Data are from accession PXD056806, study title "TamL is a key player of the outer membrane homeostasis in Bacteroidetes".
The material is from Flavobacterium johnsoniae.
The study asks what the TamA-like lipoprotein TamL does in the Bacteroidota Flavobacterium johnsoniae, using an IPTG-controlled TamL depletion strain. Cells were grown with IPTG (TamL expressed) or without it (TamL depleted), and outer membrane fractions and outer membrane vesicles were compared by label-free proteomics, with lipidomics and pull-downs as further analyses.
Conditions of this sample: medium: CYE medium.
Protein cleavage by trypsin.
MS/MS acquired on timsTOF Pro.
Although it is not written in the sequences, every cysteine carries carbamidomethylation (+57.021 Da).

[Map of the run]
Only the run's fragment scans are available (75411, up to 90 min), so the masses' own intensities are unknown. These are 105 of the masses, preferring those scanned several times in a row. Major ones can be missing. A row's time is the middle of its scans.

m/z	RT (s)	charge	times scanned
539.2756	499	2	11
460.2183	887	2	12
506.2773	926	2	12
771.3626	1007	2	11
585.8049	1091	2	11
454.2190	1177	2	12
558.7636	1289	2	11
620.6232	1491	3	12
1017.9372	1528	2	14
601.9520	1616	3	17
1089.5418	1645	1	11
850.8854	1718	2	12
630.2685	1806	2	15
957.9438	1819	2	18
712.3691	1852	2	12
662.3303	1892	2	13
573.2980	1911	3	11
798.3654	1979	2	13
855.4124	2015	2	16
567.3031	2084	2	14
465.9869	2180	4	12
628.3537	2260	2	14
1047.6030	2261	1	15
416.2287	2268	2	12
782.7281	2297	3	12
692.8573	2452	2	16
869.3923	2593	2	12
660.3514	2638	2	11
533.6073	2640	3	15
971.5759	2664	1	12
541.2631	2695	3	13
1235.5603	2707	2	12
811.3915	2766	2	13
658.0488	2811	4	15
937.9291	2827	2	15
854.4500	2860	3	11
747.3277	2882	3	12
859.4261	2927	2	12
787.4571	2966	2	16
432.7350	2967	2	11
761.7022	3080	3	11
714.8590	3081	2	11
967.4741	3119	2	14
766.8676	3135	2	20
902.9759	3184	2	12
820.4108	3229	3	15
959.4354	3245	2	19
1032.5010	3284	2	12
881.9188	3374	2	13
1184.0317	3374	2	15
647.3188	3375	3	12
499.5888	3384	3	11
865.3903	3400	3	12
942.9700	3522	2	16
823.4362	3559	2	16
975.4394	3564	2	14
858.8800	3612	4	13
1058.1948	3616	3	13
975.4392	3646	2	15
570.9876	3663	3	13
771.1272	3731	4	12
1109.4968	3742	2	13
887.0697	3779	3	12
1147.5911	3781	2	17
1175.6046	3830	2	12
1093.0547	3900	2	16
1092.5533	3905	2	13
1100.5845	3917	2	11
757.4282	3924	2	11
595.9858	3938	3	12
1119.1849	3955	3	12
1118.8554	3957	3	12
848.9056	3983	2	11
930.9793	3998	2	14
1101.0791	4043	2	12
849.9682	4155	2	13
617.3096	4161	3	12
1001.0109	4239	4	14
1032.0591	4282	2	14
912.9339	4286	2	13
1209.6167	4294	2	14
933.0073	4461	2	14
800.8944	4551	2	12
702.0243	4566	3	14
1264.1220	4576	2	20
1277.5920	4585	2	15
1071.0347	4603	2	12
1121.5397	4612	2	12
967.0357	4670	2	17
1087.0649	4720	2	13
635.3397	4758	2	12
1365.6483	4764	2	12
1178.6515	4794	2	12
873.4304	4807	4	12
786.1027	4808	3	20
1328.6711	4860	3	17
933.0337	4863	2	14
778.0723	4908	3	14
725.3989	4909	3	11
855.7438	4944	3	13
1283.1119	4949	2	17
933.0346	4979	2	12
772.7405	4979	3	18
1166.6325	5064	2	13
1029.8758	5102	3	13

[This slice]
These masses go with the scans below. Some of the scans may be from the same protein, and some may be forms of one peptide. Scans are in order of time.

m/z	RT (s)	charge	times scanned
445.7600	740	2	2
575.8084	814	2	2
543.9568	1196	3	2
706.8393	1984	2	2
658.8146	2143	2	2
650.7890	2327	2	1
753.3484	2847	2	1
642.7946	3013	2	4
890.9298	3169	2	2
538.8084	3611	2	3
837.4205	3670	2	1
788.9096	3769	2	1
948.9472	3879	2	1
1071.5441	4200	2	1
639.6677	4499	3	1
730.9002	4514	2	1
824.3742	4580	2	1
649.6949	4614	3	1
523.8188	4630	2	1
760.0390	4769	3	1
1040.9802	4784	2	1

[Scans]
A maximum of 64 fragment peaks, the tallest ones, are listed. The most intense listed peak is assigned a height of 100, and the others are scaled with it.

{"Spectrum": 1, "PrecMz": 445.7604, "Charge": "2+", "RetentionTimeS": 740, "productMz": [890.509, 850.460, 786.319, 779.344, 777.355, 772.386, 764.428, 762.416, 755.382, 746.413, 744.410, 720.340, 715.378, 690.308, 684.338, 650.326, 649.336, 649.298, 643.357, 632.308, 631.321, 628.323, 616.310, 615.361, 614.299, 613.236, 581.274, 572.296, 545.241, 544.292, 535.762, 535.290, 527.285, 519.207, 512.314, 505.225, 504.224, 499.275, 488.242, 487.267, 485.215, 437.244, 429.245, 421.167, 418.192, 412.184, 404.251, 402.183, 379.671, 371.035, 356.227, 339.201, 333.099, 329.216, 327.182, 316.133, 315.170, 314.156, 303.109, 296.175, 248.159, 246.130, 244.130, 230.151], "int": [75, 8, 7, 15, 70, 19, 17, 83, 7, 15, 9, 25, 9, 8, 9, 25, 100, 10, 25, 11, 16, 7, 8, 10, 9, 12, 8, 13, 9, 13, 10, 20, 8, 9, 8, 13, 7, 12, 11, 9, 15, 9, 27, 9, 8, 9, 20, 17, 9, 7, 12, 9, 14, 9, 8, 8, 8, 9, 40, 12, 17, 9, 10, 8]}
Possible identities:
- KINMGVTK	confident
Labelled peaks:
m/z 248.159: y2
m/z 404.251: y4
m/z 535.290: y5
m/z 649.336: y6
m/z 762.416: y7
m/z 356.227: b3
m/z 487.267: b4
m/z 544.292: b5
m/z 643.357: b6
m/z 744.410: b7
m/z 230.151: y2-H2O
m/z 329.216: y3-H2O
m/z 631.321: y6-H2O
m/z 632.308: y6-NH3
m/z 339.201: b3-NH3
m/z 615.361: a6
m/z 437.244: p-NH3^2+
m/z 890.509: p
m/z 303.109: int NMG
m/z 402.183: int NMGV

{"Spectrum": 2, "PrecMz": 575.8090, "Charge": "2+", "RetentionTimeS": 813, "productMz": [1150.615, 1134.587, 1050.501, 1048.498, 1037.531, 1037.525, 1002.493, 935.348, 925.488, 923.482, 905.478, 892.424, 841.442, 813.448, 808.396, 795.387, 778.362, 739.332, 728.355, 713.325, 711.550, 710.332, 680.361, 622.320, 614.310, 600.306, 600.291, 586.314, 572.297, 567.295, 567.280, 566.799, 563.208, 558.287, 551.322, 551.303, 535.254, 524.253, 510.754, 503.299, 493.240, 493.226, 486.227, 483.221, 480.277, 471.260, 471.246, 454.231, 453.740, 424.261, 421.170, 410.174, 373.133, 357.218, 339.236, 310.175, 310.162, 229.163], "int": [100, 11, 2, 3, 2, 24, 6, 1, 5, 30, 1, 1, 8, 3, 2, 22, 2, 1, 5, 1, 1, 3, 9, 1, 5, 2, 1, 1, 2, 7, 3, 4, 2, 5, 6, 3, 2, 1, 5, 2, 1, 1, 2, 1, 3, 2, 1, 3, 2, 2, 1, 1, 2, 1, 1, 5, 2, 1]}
Possible identities:
- LNKDEAGIYK	confident
Labelled peaks:
m/z 310.175: y2
m/z 480.277: y4
m/z 551.322: y5
m/z 680.361: y6
m/z 795.387: y7
m/z 923.482: y8
m/z 1037.525: y9
m/z 471.260: b4
m/z 600.306: b5
m/z 728.355: b7
m/z 841.442: b8
m/z 778.362: y7-NH3
m/z 905.478: y8-H2O
m/z 510.754: y9-NH3^2+
m/z 454.231: b4-NH3
m/z 813.448: a8
m/z 566.799: p-H2O^2+
m/z 567.295: p-NH3^2+
m/z 1150.615: p
m/z 373.133: int DEAG

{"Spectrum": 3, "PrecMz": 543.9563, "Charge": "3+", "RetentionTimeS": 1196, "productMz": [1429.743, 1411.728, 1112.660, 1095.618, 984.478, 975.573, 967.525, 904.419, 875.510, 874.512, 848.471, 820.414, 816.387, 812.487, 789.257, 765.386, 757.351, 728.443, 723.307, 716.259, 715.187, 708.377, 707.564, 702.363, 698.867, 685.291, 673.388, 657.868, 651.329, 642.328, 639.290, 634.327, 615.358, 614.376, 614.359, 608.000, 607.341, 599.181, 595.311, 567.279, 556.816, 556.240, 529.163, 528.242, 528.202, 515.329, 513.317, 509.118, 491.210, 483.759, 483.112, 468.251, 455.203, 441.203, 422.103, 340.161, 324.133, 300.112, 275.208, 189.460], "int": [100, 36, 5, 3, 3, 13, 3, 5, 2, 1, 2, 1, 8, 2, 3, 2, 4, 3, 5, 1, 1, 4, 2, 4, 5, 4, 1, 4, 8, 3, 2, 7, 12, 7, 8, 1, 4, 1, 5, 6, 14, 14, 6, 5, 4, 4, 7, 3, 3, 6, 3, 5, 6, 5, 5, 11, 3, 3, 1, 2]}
Possible identities:
- SIDTTHTFITTHKK	confident
Labelled peaks:
m/z 275.208: y2
m/z 513.317: y4
m/z 614.359: y5
m/z 874.512: y7
m/z 975.573: y8
m/z 556.816: y9^2+
m/z 607.341: y10^2+
m/z 657.868: y11^2+
m/z 1429.743: y12
m/z 1411.728: y12-H2O
m/z 340.161: int TTH

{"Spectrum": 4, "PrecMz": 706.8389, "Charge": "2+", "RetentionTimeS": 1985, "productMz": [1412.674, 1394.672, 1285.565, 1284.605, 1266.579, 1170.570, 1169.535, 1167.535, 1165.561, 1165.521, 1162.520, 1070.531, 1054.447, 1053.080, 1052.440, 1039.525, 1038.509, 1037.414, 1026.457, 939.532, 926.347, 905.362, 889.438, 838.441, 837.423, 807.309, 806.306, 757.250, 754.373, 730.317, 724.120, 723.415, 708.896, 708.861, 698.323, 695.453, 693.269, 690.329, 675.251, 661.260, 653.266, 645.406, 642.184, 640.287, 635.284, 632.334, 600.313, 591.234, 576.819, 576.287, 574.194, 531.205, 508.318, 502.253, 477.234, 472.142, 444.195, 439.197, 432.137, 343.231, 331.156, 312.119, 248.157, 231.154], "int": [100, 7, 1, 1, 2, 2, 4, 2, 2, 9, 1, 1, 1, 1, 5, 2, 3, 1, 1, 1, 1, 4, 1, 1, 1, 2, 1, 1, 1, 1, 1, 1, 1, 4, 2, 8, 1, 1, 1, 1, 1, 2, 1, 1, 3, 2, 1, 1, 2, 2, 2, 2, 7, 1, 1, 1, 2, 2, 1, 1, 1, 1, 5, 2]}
Possible identities:
- KDMSNDDVFITK	confident
Labelled peaks:
m/z 248.157: y2
m/z 508.318: y4
m/z 837.423: y7
m/z 1038.509: y9
m/z 1169.535: y10
m/z 806.306: b7
m/z 905.362: b8
m/z 1052.440: b9
m/z 1165.521: b10
m/z 1266.579: b11
m/z 343.231: y3-H2O
m/z 444.195: b4-H2O
m/z 698.323: p-NH3^2+
m/z 1412.674: p

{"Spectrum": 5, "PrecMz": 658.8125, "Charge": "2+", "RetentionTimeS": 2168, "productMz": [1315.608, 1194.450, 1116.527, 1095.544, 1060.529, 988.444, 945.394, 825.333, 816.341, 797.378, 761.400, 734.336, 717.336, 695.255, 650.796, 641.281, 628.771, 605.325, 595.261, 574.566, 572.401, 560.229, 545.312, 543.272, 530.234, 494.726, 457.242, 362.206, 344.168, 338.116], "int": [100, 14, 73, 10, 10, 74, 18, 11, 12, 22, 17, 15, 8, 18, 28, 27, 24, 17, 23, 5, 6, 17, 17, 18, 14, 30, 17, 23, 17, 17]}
Possible identities:
- EAKEFFAEMSK	tentative
Labelled peaks:
m/z 988.444: y8
m/z 494.726: y8^2+
m/z 1116.527: y9

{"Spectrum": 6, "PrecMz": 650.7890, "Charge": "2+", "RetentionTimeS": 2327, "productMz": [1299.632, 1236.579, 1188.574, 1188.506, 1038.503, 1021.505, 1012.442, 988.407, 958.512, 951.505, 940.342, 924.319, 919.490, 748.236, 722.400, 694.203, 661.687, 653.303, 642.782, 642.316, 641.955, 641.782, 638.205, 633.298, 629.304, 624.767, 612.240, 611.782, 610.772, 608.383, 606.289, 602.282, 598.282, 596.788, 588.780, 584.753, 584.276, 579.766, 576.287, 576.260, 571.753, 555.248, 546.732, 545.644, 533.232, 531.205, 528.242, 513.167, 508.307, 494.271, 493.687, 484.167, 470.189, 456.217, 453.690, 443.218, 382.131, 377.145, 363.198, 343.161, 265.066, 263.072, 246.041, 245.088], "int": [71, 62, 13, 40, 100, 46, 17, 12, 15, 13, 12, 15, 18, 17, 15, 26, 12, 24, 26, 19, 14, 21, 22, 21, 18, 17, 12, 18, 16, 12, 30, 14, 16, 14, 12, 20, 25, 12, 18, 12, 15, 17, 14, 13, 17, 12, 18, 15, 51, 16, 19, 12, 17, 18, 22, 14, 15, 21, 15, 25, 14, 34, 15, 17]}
Compared with scan 4, the neutral mass is about 112.10 Da lighter. Shared peaks include scan 4's y4 and y9. Moved by the same mass: that scan's b7 to 694.203 (b6 here), b9 to 940.342 (b8 here).
Possible identities:
- DM[Oxidation]SNDDVFITK	confident
Labelled peaks:
m/z 508.307: y4
m/z 722.400: y6
m/z 1038.503: y9
m/z 263.072: b2
m/z 694.203: b6
m/z 940.342: b8
m/z 584.276: y10-H2O^2+
m/z 584.753: y10-NH3^2+
m/z 641.782: p-H2O^2+

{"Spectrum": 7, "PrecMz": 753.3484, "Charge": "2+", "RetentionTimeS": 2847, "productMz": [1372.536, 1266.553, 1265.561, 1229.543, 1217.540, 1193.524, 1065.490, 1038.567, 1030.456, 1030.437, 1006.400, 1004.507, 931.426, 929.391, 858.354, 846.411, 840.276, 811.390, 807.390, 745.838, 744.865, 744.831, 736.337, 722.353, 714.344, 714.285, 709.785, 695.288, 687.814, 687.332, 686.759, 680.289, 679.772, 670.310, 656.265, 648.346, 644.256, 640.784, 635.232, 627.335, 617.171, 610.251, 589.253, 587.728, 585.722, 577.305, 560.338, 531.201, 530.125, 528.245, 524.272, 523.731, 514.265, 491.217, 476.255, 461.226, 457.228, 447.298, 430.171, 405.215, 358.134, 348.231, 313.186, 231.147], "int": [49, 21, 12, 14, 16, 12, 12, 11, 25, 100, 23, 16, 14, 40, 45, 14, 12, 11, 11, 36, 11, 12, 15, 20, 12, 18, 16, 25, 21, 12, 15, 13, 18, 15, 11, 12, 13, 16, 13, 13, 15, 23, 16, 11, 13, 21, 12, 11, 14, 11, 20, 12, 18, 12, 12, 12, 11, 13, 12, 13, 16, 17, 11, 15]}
Possible identities:
- LQAYTAYGFDDNK	confident
Labelled peaks:
m/z 491.217: y4
m/z 695.288: y6
m/z 858.354: y7
m/z 929.391: y8
m/z 1030.456: y9
m/z 1193.524: y10
m/z 313.186: b3
m/z 476.255: b4
m/z 577.305: b5
m/z 648.346: b6
m/z 811.390: b7
m/z 687.814: y12-H2O^2+
m/z 744.831: p-NH3^2+

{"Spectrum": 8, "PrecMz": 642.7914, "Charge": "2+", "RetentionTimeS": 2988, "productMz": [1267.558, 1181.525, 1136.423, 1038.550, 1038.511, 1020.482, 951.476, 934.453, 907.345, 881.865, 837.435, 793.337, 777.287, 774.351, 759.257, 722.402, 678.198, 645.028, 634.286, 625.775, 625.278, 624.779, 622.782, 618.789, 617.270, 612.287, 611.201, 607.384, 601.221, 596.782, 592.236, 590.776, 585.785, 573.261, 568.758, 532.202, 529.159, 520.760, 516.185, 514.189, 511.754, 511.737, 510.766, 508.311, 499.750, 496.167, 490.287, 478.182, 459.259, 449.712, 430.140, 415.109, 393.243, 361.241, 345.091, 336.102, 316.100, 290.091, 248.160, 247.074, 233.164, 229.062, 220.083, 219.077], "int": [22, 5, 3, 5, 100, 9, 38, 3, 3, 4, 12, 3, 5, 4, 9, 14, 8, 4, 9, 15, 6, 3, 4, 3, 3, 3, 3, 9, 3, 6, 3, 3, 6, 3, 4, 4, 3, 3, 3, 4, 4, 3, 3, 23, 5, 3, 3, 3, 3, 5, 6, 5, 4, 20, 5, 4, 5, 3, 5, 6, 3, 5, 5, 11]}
Compared with scan 6, this peptide measures about 16.00 Da lighter. The peaks in common include scan 6's y4, y6 and y9. Moved by the same mass: that scan's b2 to 247.074, b6 to 678.198.
Possible identities:
- DMSNDDVFITK	confident
Labelled peaks:
m/z 248.160: y2
m/z 361.241: y3
m/z 508.311: y4
m/z 607.384: y5
m/z 722.402: y6
m/z 837.435: y7
m/z 951.476: y8
m/z 1038.511: y9
m/z 247.074: b2
m/z 678.198: b6
m/z 934.453: y8-NH3
m/z 1020.482: y9-H2O
m/z 229.062: b2-H2O
m/z 316.100: b3-H2O
m/z 430.140: b4-H2O
m/z 759.257: b7-H2O
m/z 219.077: a2
m/z 634.286: p-NH3^2+

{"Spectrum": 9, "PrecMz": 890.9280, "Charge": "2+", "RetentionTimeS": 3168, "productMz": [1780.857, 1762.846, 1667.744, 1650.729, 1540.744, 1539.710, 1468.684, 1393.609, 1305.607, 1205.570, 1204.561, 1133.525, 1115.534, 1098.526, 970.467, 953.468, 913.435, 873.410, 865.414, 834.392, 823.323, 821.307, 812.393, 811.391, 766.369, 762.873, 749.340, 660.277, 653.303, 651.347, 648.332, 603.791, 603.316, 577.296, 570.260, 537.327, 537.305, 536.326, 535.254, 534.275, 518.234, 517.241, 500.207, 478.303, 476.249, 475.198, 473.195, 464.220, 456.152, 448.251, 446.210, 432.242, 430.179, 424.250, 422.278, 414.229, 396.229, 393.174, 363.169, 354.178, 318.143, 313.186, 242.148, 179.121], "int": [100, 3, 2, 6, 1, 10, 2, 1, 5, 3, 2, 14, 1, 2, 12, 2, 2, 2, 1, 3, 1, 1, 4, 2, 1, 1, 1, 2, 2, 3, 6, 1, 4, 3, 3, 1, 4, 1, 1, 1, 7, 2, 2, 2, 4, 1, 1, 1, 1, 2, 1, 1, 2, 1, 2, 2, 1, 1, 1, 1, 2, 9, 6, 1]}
Relative to scan 7, the neutral mass is about 275.16 Da heavier. The peaks in common include that scan's b3, b4, b5, b6 and b7. Moved by the same mass: scan 7's y4 to 766.369 (y6 here), y6 to 970.467 (y8 here), y7 to 1133.525 (y9 here), y8 to 1204.561 (y10 here), y9 to 1305.607 (y11 here).
Possible identities:
- LQAYTAYGFDDNKFK	confident
Labelled peaks:
m/z 422.278: y3
m/z 536.326: y4
m/z 651.347: y5
m/z 766.369: y6
m/z 913.435: y7
m/z 970.467: y8
m/z 1133.525: y9
m/z 1204.561: y10
m/z 1305.607: y11
m/z 653.303: y11^2+
m/z 1468.684: y12
m/z 1539.710: y13
m/z 1667.744: y14
m/z 834.392: y14^2+
m/z 242.148: b2
m/z 313.186: b3
m/z 476.249: b4
m/z 577.296: b5
m/z 648.332: b6
m/z 811.391: b7
m/z 749.340: y6-NH3
m/z 1115.534: y9-H2O
m/z 1650.729: y14-NH3
m/z 448.251: a4
m/z 1780.857: p
m/z 393.174: int TAYG
m/z 473.195: int DDNK
m/z 1205.570: y10 isotope

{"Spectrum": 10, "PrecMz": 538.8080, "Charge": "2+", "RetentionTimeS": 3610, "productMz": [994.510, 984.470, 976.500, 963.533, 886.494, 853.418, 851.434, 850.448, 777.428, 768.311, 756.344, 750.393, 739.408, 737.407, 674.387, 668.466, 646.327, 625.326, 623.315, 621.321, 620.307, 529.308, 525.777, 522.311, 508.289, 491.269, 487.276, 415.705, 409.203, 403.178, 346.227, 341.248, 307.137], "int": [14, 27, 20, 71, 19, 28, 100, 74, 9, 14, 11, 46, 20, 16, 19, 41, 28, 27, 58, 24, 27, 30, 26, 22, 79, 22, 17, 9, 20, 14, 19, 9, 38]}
Possible identities:
- ILNIDYGIR	confident
Labelled peaks:
m/z 508.289: y4
m/z 623.315: y5
m/z 850.448: y7
m/z 963.533: y8
m/z 491.269: y4-NH3

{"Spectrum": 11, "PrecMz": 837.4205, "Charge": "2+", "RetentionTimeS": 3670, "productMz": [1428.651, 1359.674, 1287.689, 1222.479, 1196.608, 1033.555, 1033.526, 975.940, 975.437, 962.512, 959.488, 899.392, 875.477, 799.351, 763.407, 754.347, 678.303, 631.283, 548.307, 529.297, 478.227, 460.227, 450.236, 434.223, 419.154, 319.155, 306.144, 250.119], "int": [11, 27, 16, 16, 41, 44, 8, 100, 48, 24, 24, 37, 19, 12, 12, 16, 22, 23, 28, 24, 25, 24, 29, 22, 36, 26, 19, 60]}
Possible identities:
- SINYYASTNLLSAEK	fairly confident
Labelled peaks:
m/z 434.223: y4
m/z 875.477: y8
m/z 962.512: y9
m/z 1033.555: y10
m/z 1196.608: y11
m/z 1359.674: y12
m/z 478.227: b4
m/z 799.351: b7
m/z 529.297: y5-H2O
m/z 450.236: a4

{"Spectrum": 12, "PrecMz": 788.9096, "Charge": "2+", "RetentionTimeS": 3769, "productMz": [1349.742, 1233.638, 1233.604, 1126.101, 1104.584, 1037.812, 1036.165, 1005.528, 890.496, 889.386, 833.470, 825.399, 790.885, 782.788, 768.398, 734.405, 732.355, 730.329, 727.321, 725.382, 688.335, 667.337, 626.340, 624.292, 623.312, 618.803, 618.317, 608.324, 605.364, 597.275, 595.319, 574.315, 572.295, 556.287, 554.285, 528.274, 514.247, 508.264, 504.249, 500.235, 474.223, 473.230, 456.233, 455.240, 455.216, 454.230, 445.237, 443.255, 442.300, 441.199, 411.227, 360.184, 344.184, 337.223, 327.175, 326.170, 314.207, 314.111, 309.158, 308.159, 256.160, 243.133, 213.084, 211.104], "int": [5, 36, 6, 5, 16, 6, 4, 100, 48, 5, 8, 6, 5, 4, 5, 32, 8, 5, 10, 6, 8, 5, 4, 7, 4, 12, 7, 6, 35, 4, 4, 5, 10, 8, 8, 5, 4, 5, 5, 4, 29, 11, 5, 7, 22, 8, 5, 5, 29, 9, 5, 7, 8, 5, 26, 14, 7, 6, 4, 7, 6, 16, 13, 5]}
Possible identities:
- ETIEVDGVEYPVVK	confident
Labelled peaks:
m/z 442.300: y4
m/z 605.364: y5
m/z 734.405: y6
m/z 833.470: y7
m/z 890.496: y8
m/z 1005.528: y9
m/z 1104.584: y10
m/z 1233.638: y11
m/z 344.184: b3
m/z 473.230: b4
m/z 572.295: b5
m/z 608.324: y11-H2O^2+
m/z 213.084: b2-H2O
m/z 326.170: b3-H2O
m/z 455.216: b4-H2O
m/z 554.285: b5-H2O
m/z 825.399: b8-H2O
m/z 243.133: int IE

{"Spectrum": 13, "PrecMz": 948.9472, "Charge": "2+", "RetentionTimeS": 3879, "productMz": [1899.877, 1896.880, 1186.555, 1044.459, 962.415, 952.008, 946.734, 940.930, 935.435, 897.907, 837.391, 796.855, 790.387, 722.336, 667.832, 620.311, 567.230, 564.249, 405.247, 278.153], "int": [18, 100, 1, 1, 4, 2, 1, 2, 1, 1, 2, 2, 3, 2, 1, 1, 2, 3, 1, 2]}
Possible identities:
- GMEFVFNHVDTSEVTGK	fairly confident
Labelled peaks:
m/z 1186.555: y11
m/z 790.387: y14^2+
m/z 564.249: b5
m/z 962.415: b8
m/z 796.855: b14^2+
m/z 1044.459: b9-NH3
m/z 1896.880: p

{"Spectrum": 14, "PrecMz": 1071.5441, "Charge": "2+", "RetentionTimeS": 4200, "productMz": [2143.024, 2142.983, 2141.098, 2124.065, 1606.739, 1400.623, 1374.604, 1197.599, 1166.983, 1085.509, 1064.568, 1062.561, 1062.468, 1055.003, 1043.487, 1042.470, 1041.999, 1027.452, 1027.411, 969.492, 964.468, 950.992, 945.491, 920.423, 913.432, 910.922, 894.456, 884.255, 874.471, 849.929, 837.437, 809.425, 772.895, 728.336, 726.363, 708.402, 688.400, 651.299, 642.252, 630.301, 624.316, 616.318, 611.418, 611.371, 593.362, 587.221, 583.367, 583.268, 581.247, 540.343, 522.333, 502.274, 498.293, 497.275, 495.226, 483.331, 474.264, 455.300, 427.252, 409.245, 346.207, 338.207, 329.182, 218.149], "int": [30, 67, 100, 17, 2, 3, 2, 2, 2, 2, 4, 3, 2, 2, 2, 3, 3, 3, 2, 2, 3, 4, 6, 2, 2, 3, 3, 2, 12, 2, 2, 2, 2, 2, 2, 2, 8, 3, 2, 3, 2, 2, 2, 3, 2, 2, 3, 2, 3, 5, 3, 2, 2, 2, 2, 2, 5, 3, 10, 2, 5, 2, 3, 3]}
Possible identities:
- ELIAIANEDDLAGETIQQAK	confident
Labelled peaks:
m/z 218.149: y2
m/z 346.207: y3
m/z 474.264: y4
m/z 688.400: y6
m/z 874.471: y8
m/z 945.491: y9
m/z 427.252: b4
m/z 540.343: b5
m/z 611.371: b6
m/z 969.492: b9
m/z 1197.599: b11
m/z 329.182: y3-NH3
m/z 849.929: y16-NH3^2+
m/z 338.207: b3-H2O
m/z 409.245: b4-H2O
m/z 522.333: b5-H2O
m/z 593.362: b6-H2O
m/z 708.402: b7-NH3
m/z 837.437: b8-NH3
m/z 1062.561: p-H2O^2+

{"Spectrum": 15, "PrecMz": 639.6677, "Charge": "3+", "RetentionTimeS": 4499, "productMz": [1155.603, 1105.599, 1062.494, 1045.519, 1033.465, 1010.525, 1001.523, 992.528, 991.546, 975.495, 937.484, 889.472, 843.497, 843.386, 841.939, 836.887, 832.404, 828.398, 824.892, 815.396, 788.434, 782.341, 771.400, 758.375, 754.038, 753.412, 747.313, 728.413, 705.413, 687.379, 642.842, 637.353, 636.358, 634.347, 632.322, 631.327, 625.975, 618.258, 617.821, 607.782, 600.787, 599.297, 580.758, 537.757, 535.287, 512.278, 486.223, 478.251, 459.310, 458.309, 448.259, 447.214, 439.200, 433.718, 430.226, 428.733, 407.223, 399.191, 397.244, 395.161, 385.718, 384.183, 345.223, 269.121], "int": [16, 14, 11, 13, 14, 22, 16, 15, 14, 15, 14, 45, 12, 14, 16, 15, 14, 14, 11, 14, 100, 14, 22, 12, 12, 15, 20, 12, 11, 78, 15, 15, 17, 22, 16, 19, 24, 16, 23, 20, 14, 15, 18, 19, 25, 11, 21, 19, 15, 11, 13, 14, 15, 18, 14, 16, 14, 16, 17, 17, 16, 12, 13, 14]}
Possible identities:
- DIEQIGASLTTTNDILGR	fairly confident
Labelled peaks:
m/z 345.223: y3
m/z 458.309: y4
m/z 687.379: y6
m/z 788.434: y7
m/z 889.472: y8
m/z 486.223: b4
m/z 599.297: b5
m/z 771.400: y7-NH3
m/z 385.718: y7-H2O^2+
m/z 1010.525: b10-H2O

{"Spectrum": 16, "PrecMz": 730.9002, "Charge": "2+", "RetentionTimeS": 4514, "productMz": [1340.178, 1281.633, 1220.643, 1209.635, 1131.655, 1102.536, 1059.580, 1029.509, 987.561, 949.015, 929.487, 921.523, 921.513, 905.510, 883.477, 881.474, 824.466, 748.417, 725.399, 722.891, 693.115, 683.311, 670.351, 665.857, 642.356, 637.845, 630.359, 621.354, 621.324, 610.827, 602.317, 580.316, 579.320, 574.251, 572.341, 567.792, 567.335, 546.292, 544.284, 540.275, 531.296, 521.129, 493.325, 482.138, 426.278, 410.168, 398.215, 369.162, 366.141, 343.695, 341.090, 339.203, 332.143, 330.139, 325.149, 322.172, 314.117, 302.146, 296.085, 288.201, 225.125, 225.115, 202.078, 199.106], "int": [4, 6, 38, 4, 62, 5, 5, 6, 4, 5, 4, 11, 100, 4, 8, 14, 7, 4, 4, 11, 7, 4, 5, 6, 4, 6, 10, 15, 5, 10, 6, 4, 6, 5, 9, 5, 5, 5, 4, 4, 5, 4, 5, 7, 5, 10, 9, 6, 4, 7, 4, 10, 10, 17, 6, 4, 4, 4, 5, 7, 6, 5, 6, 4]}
Possible identities:
- SNQPIPFANVVFK	fairly confident
Labelled peaks:
m/z 339.203: y6^2+
m/z 824.466: y7
m/z 921.523: y8
m/z 1131.655: y10
m/z 630.359: y11^2+
m/z 330.139: b3
m/z 540.275: b5
m/z 410.168: b4-NH3
m/z 302.146: a3

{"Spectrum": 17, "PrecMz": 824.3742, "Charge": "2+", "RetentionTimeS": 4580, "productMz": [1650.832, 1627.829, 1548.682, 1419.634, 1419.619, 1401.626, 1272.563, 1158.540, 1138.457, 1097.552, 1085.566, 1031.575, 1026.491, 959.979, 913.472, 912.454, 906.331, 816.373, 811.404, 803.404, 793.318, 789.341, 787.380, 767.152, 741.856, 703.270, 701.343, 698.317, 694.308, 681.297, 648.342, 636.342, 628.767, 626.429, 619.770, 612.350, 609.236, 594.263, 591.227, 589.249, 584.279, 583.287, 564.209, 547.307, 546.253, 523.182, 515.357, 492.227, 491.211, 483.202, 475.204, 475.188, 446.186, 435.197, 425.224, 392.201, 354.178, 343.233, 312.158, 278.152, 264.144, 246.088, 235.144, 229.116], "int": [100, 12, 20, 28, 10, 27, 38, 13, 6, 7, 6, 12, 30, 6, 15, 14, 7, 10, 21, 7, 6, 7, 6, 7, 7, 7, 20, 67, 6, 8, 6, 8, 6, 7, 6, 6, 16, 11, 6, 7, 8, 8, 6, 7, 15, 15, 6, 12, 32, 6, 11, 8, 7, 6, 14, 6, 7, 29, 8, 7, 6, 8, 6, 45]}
Possible identities:
- VEFDMNTIDSAFMK	confident
Labelled peaks:
m/z 278.152: y2
m/z 425.224: y3
m/z 583.287: y5
m/z 698.317: y6
m/z 811.404: y7
m/z 912.454: y8
m/z 1026.491: y9
m/z 1272.563: y11
m/z 1419.634: y12
m/z 1548.682: y13
m/z 229.116: b2
m/z 491.211: b4
m/z 681.297: y6-NH3
m/z 1401.626: y12-H2O
m/z 523.182: int EFDM

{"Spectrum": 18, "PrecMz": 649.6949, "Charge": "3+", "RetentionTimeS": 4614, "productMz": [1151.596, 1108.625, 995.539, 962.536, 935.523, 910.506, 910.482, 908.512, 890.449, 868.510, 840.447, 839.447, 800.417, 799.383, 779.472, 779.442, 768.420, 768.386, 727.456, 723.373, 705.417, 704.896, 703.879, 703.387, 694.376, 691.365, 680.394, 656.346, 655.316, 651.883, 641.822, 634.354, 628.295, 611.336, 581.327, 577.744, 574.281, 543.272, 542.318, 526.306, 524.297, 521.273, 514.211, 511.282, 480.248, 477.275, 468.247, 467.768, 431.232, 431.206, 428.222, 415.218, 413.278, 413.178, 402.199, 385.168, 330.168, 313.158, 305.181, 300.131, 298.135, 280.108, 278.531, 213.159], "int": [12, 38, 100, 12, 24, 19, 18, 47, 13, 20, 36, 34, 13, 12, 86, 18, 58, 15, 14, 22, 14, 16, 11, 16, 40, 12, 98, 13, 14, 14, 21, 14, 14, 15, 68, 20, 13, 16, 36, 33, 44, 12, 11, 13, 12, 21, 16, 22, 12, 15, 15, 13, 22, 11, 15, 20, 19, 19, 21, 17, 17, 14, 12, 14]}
Possible identities:
- IVLSEPEALSEVVIYTGK	confident
Labelled peaks:
m/z 305.181: y3
m/z 468.247: y4
m/z 581.327: y5
m/z 680.394: y6
m/z 779.472: y7
m/z 908.512: y8
m/z 995.539: y9
m/z 1108.625: y10
m/z 703.387: y13^2+
m/z 213.159: b2
m/z 413.278: b4
m/z 542.318: b5
m/z 768.420: b7
m/z 839.447: b8
m/z 694.376: y13-H2O^2+
m/z 330.168: int LSE
m/z 415.218: int SEVV
m/z 840.447: b8 isotope

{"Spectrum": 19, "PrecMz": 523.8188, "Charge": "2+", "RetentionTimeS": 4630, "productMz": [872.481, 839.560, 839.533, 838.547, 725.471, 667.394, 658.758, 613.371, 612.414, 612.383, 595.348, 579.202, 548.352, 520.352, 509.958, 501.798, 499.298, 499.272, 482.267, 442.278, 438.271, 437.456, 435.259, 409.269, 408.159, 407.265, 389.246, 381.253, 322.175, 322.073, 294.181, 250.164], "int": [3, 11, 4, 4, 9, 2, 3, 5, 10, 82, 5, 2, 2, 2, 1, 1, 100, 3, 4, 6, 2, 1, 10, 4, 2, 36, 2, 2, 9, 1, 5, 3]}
Possible identities:
- [Gln->pyro-Glu]-QPIIIGPLGR	confident
Labelled peaks:
m/z 442.278: y4
m/z 499.298: y5
m/z 612.383: y6
m/z 725.471: y7
m/z 838.547: y8
m/z 322.175: b3
m/z 435.259: b4
m/z 548.352: b5
m/z 482.267: y5-NH3
m/z 595.348: y6-NH3
m/z 294.181: a3
m/z 407.265: a4
m/z 520.352: a5
m/z 381.253: int IIGP

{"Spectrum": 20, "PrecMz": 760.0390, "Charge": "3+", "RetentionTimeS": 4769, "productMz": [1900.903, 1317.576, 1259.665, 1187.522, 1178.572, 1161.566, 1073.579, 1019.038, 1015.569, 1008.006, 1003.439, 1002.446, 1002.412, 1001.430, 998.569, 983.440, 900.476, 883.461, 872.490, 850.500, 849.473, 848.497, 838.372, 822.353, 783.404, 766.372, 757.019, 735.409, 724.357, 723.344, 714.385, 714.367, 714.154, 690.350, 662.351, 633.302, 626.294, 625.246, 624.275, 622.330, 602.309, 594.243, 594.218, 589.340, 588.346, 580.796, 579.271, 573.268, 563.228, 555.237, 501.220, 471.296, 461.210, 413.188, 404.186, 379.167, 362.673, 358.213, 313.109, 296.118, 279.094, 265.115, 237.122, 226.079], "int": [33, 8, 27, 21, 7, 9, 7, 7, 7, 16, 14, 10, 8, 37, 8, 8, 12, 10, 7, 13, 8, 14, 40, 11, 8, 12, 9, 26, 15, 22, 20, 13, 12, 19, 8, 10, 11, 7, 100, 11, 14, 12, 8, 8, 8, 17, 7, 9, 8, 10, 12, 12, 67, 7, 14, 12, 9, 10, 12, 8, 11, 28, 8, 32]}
Possible identities:
- TYLPIFINESVYDVYGDNR	confident
Labelled peaks:
m/z 404.186: y3
m/z 461.210: y4
m/z 624.275: y5
m/z 723.344: y6
m/z 838.372: y7
m/z 1001.430: y8
m/z 501.220: y8^2+
m/z 1187.522: y10
m/z 1900.903: y16
m/z 265.115: b2
m/z 588.346: b5
m/z 735.409: b6
m/z 848.497: b7
m/z 983.440: y8-H2O
m/z 1073.579: b9-H2O
m/z 1161.566: b10-NH3
m/z 1259.665: b11-H2O
m/z 237.122: a2
m/z 358.213: int PIF
m/z 471.296: int LPIF
m/z 714.385: int PIFINE

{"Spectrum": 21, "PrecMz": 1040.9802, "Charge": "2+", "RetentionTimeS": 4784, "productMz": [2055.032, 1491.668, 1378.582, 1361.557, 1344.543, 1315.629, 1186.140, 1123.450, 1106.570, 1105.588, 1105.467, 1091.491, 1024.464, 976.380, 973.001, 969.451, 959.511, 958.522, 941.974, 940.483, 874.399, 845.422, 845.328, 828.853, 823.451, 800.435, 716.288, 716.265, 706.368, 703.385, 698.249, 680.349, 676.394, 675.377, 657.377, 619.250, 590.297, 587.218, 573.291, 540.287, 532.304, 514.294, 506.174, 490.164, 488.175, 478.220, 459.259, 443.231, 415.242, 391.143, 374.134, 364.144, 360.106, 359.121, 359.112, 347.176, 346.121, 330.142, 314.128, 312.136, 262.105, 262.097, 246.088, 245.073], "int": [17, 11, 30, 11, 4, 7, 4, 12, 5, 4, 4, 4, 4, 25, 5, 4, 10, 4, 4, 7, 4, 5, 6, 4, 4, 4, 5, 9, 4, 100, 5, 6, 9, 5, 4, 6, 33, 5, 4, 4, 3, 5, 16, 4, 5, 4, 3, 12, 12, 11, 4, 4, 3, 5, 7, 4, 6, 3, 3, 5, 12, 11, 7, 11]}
Possible identities:
- FIPTMLPSAFNENLDENE	confident
Labelled peaks:
m/z 262.105: y2
m/z 391.143: y3
m/z 506.174: y4
m/z 619.250: y5
m/z 976.380: y8
m/z 1123.450: y9
m/z 1378.582: y12
m/z 1491.668: y13
m/z 459.259: b4
m/z 590.297: b5
m/z 703.385: b6
m/z 800.435: b7
m/z 958.522: b9
m/z 1105.588: b10
m/z 245.073: y2-NH3
m/z 716.265: y6-NH3
m/z 845.328: y7-NH3
m/z 1361.557: y12-NH3
m/z 940.483: b9-H2O
m/z 359.121: int DEN
m/z 443.231: int IPTM
m/z 540.287: int PTMLP

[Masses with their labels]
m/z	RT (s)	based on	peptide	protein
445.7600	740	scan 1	KINMGVTK	Carboxypeptidase-like regulatory domain-containing protein (A5FJW3)
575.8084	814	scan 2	LNKDEAGIYK	Carboxypeptidase-like regulatory domain-containing protein (A5FJW3)
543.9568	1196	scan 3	SIDTTHTFITTHKK	LETM1-like protein (A0A1M6XAK3)
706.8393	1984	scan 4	KDMSNDDVFITK	50S ribosomal protein L31 (A0A1M5KIG2)
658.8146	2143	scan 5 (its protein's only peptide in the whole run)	EAKEFFAEMSK (uncertain)	Endoglucanase (A0A1M5JH17), if the peptide is right (rests on one peptide)
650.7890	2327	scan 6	DM[Oxidation]SNDDVFITK	50S ribosomal protein L31 (A0A1M5KIG2)
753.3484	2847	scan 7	LQAYTAYGFDDNK	Carboxypeptidase-like regulatory domain-containing protein (A5FJW3)
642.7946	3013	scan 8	DMSNDDVFITK	50S ribosomal protein L31 (A0A1M5KIG2)
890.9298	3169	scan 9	LQAYTAYGFDDNKFK	Carboxypeptidase-like regulatory domain-containing protein (A5FJW3)
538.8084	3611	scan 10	ILNIDYGIR	TonB-dependent receptor (A5FLX2)
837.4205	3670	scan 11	SINYYASTNLLSAEK	TonB-dependent receptor (A5FLX2)
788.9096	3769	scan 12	ETIEVDGVEYPVVK	50S ribosomal protein L31 (A0A1M5KIG2)
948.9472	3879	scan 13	GMEFVFNHVDTSEVTGK	Carboxypeptidase-like regulatory domain-containing protein (A5FJW3)
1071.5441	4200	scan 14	ELIAIANEDDLAGETIQQAK	DNA polymerase III subunit alpha (A5FKC9)
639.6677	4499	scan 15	DIEQIGASLTTTNDILGR	Carboxypeptidase-like regulatory domain-containing protein (A5FJW3)
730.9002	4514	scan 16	SNQPIPFANVVFK	Carboxypeptidase-like regulatory domain-containing protein (A5FJW3)
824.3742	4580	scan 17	VEFDMNTIDSAFMK	Carboxypeptidase-like regulatory domain-containing protein (A5FJW3)
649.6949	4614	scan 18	IVLSEPEALSEVVIYTGK	Carboxypeptidase-like regulatory domain-containing protein (A5FJW3)
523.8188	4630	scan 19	[Gln->pyro-Glu]-QPIIIGPLGR	Carboxypeptidase-like regulatory domain-containing protein (A5FJW3)
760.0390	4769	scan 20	TYLPIFINESVYDVYGDNR	Carboxypeptidase-like regulatory domain-containing protein (A5FJW3)
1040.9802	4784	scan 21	FIPTMLPSAFNENLDENE	LETM1-like protein (A0A1M6XAK3)

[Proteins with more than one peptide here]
- Scans 1, 2, 7, 9, 13, 15, 16, 17, 18, 19 and 20: 11 peptides of Carboxypeptidase-like regulatory domain-containing protein (Fjoh_1476, A5FJW3). These scans cover residues 41-53, 102-119, 157-170, 176-211, 315-322, 417-426, 492-506, 530-547 and 682-691 of its 841 residues.
- Scans 3 and 21: 2 peptides of LETM1-like protein (SAMN05444388_102318, A0A1M6XAK3). These scans cover residues 275-288 and 383-400 of its 400 residues.
- Scans 4, 6, 8 and 12: 3 peptides of 50S ribosomal protein L31 (SAMN05444388_10390, A0A1M5KIG2). These scans cover residues 16-27 and 34-47 of its 84 residues.
- Scans 10 and 11: 2 peptides of TonB-dependent receptor (Fjoh_0763, A5FLX2). These scans cover residues 523-531 and 729-743 of its 891 residues.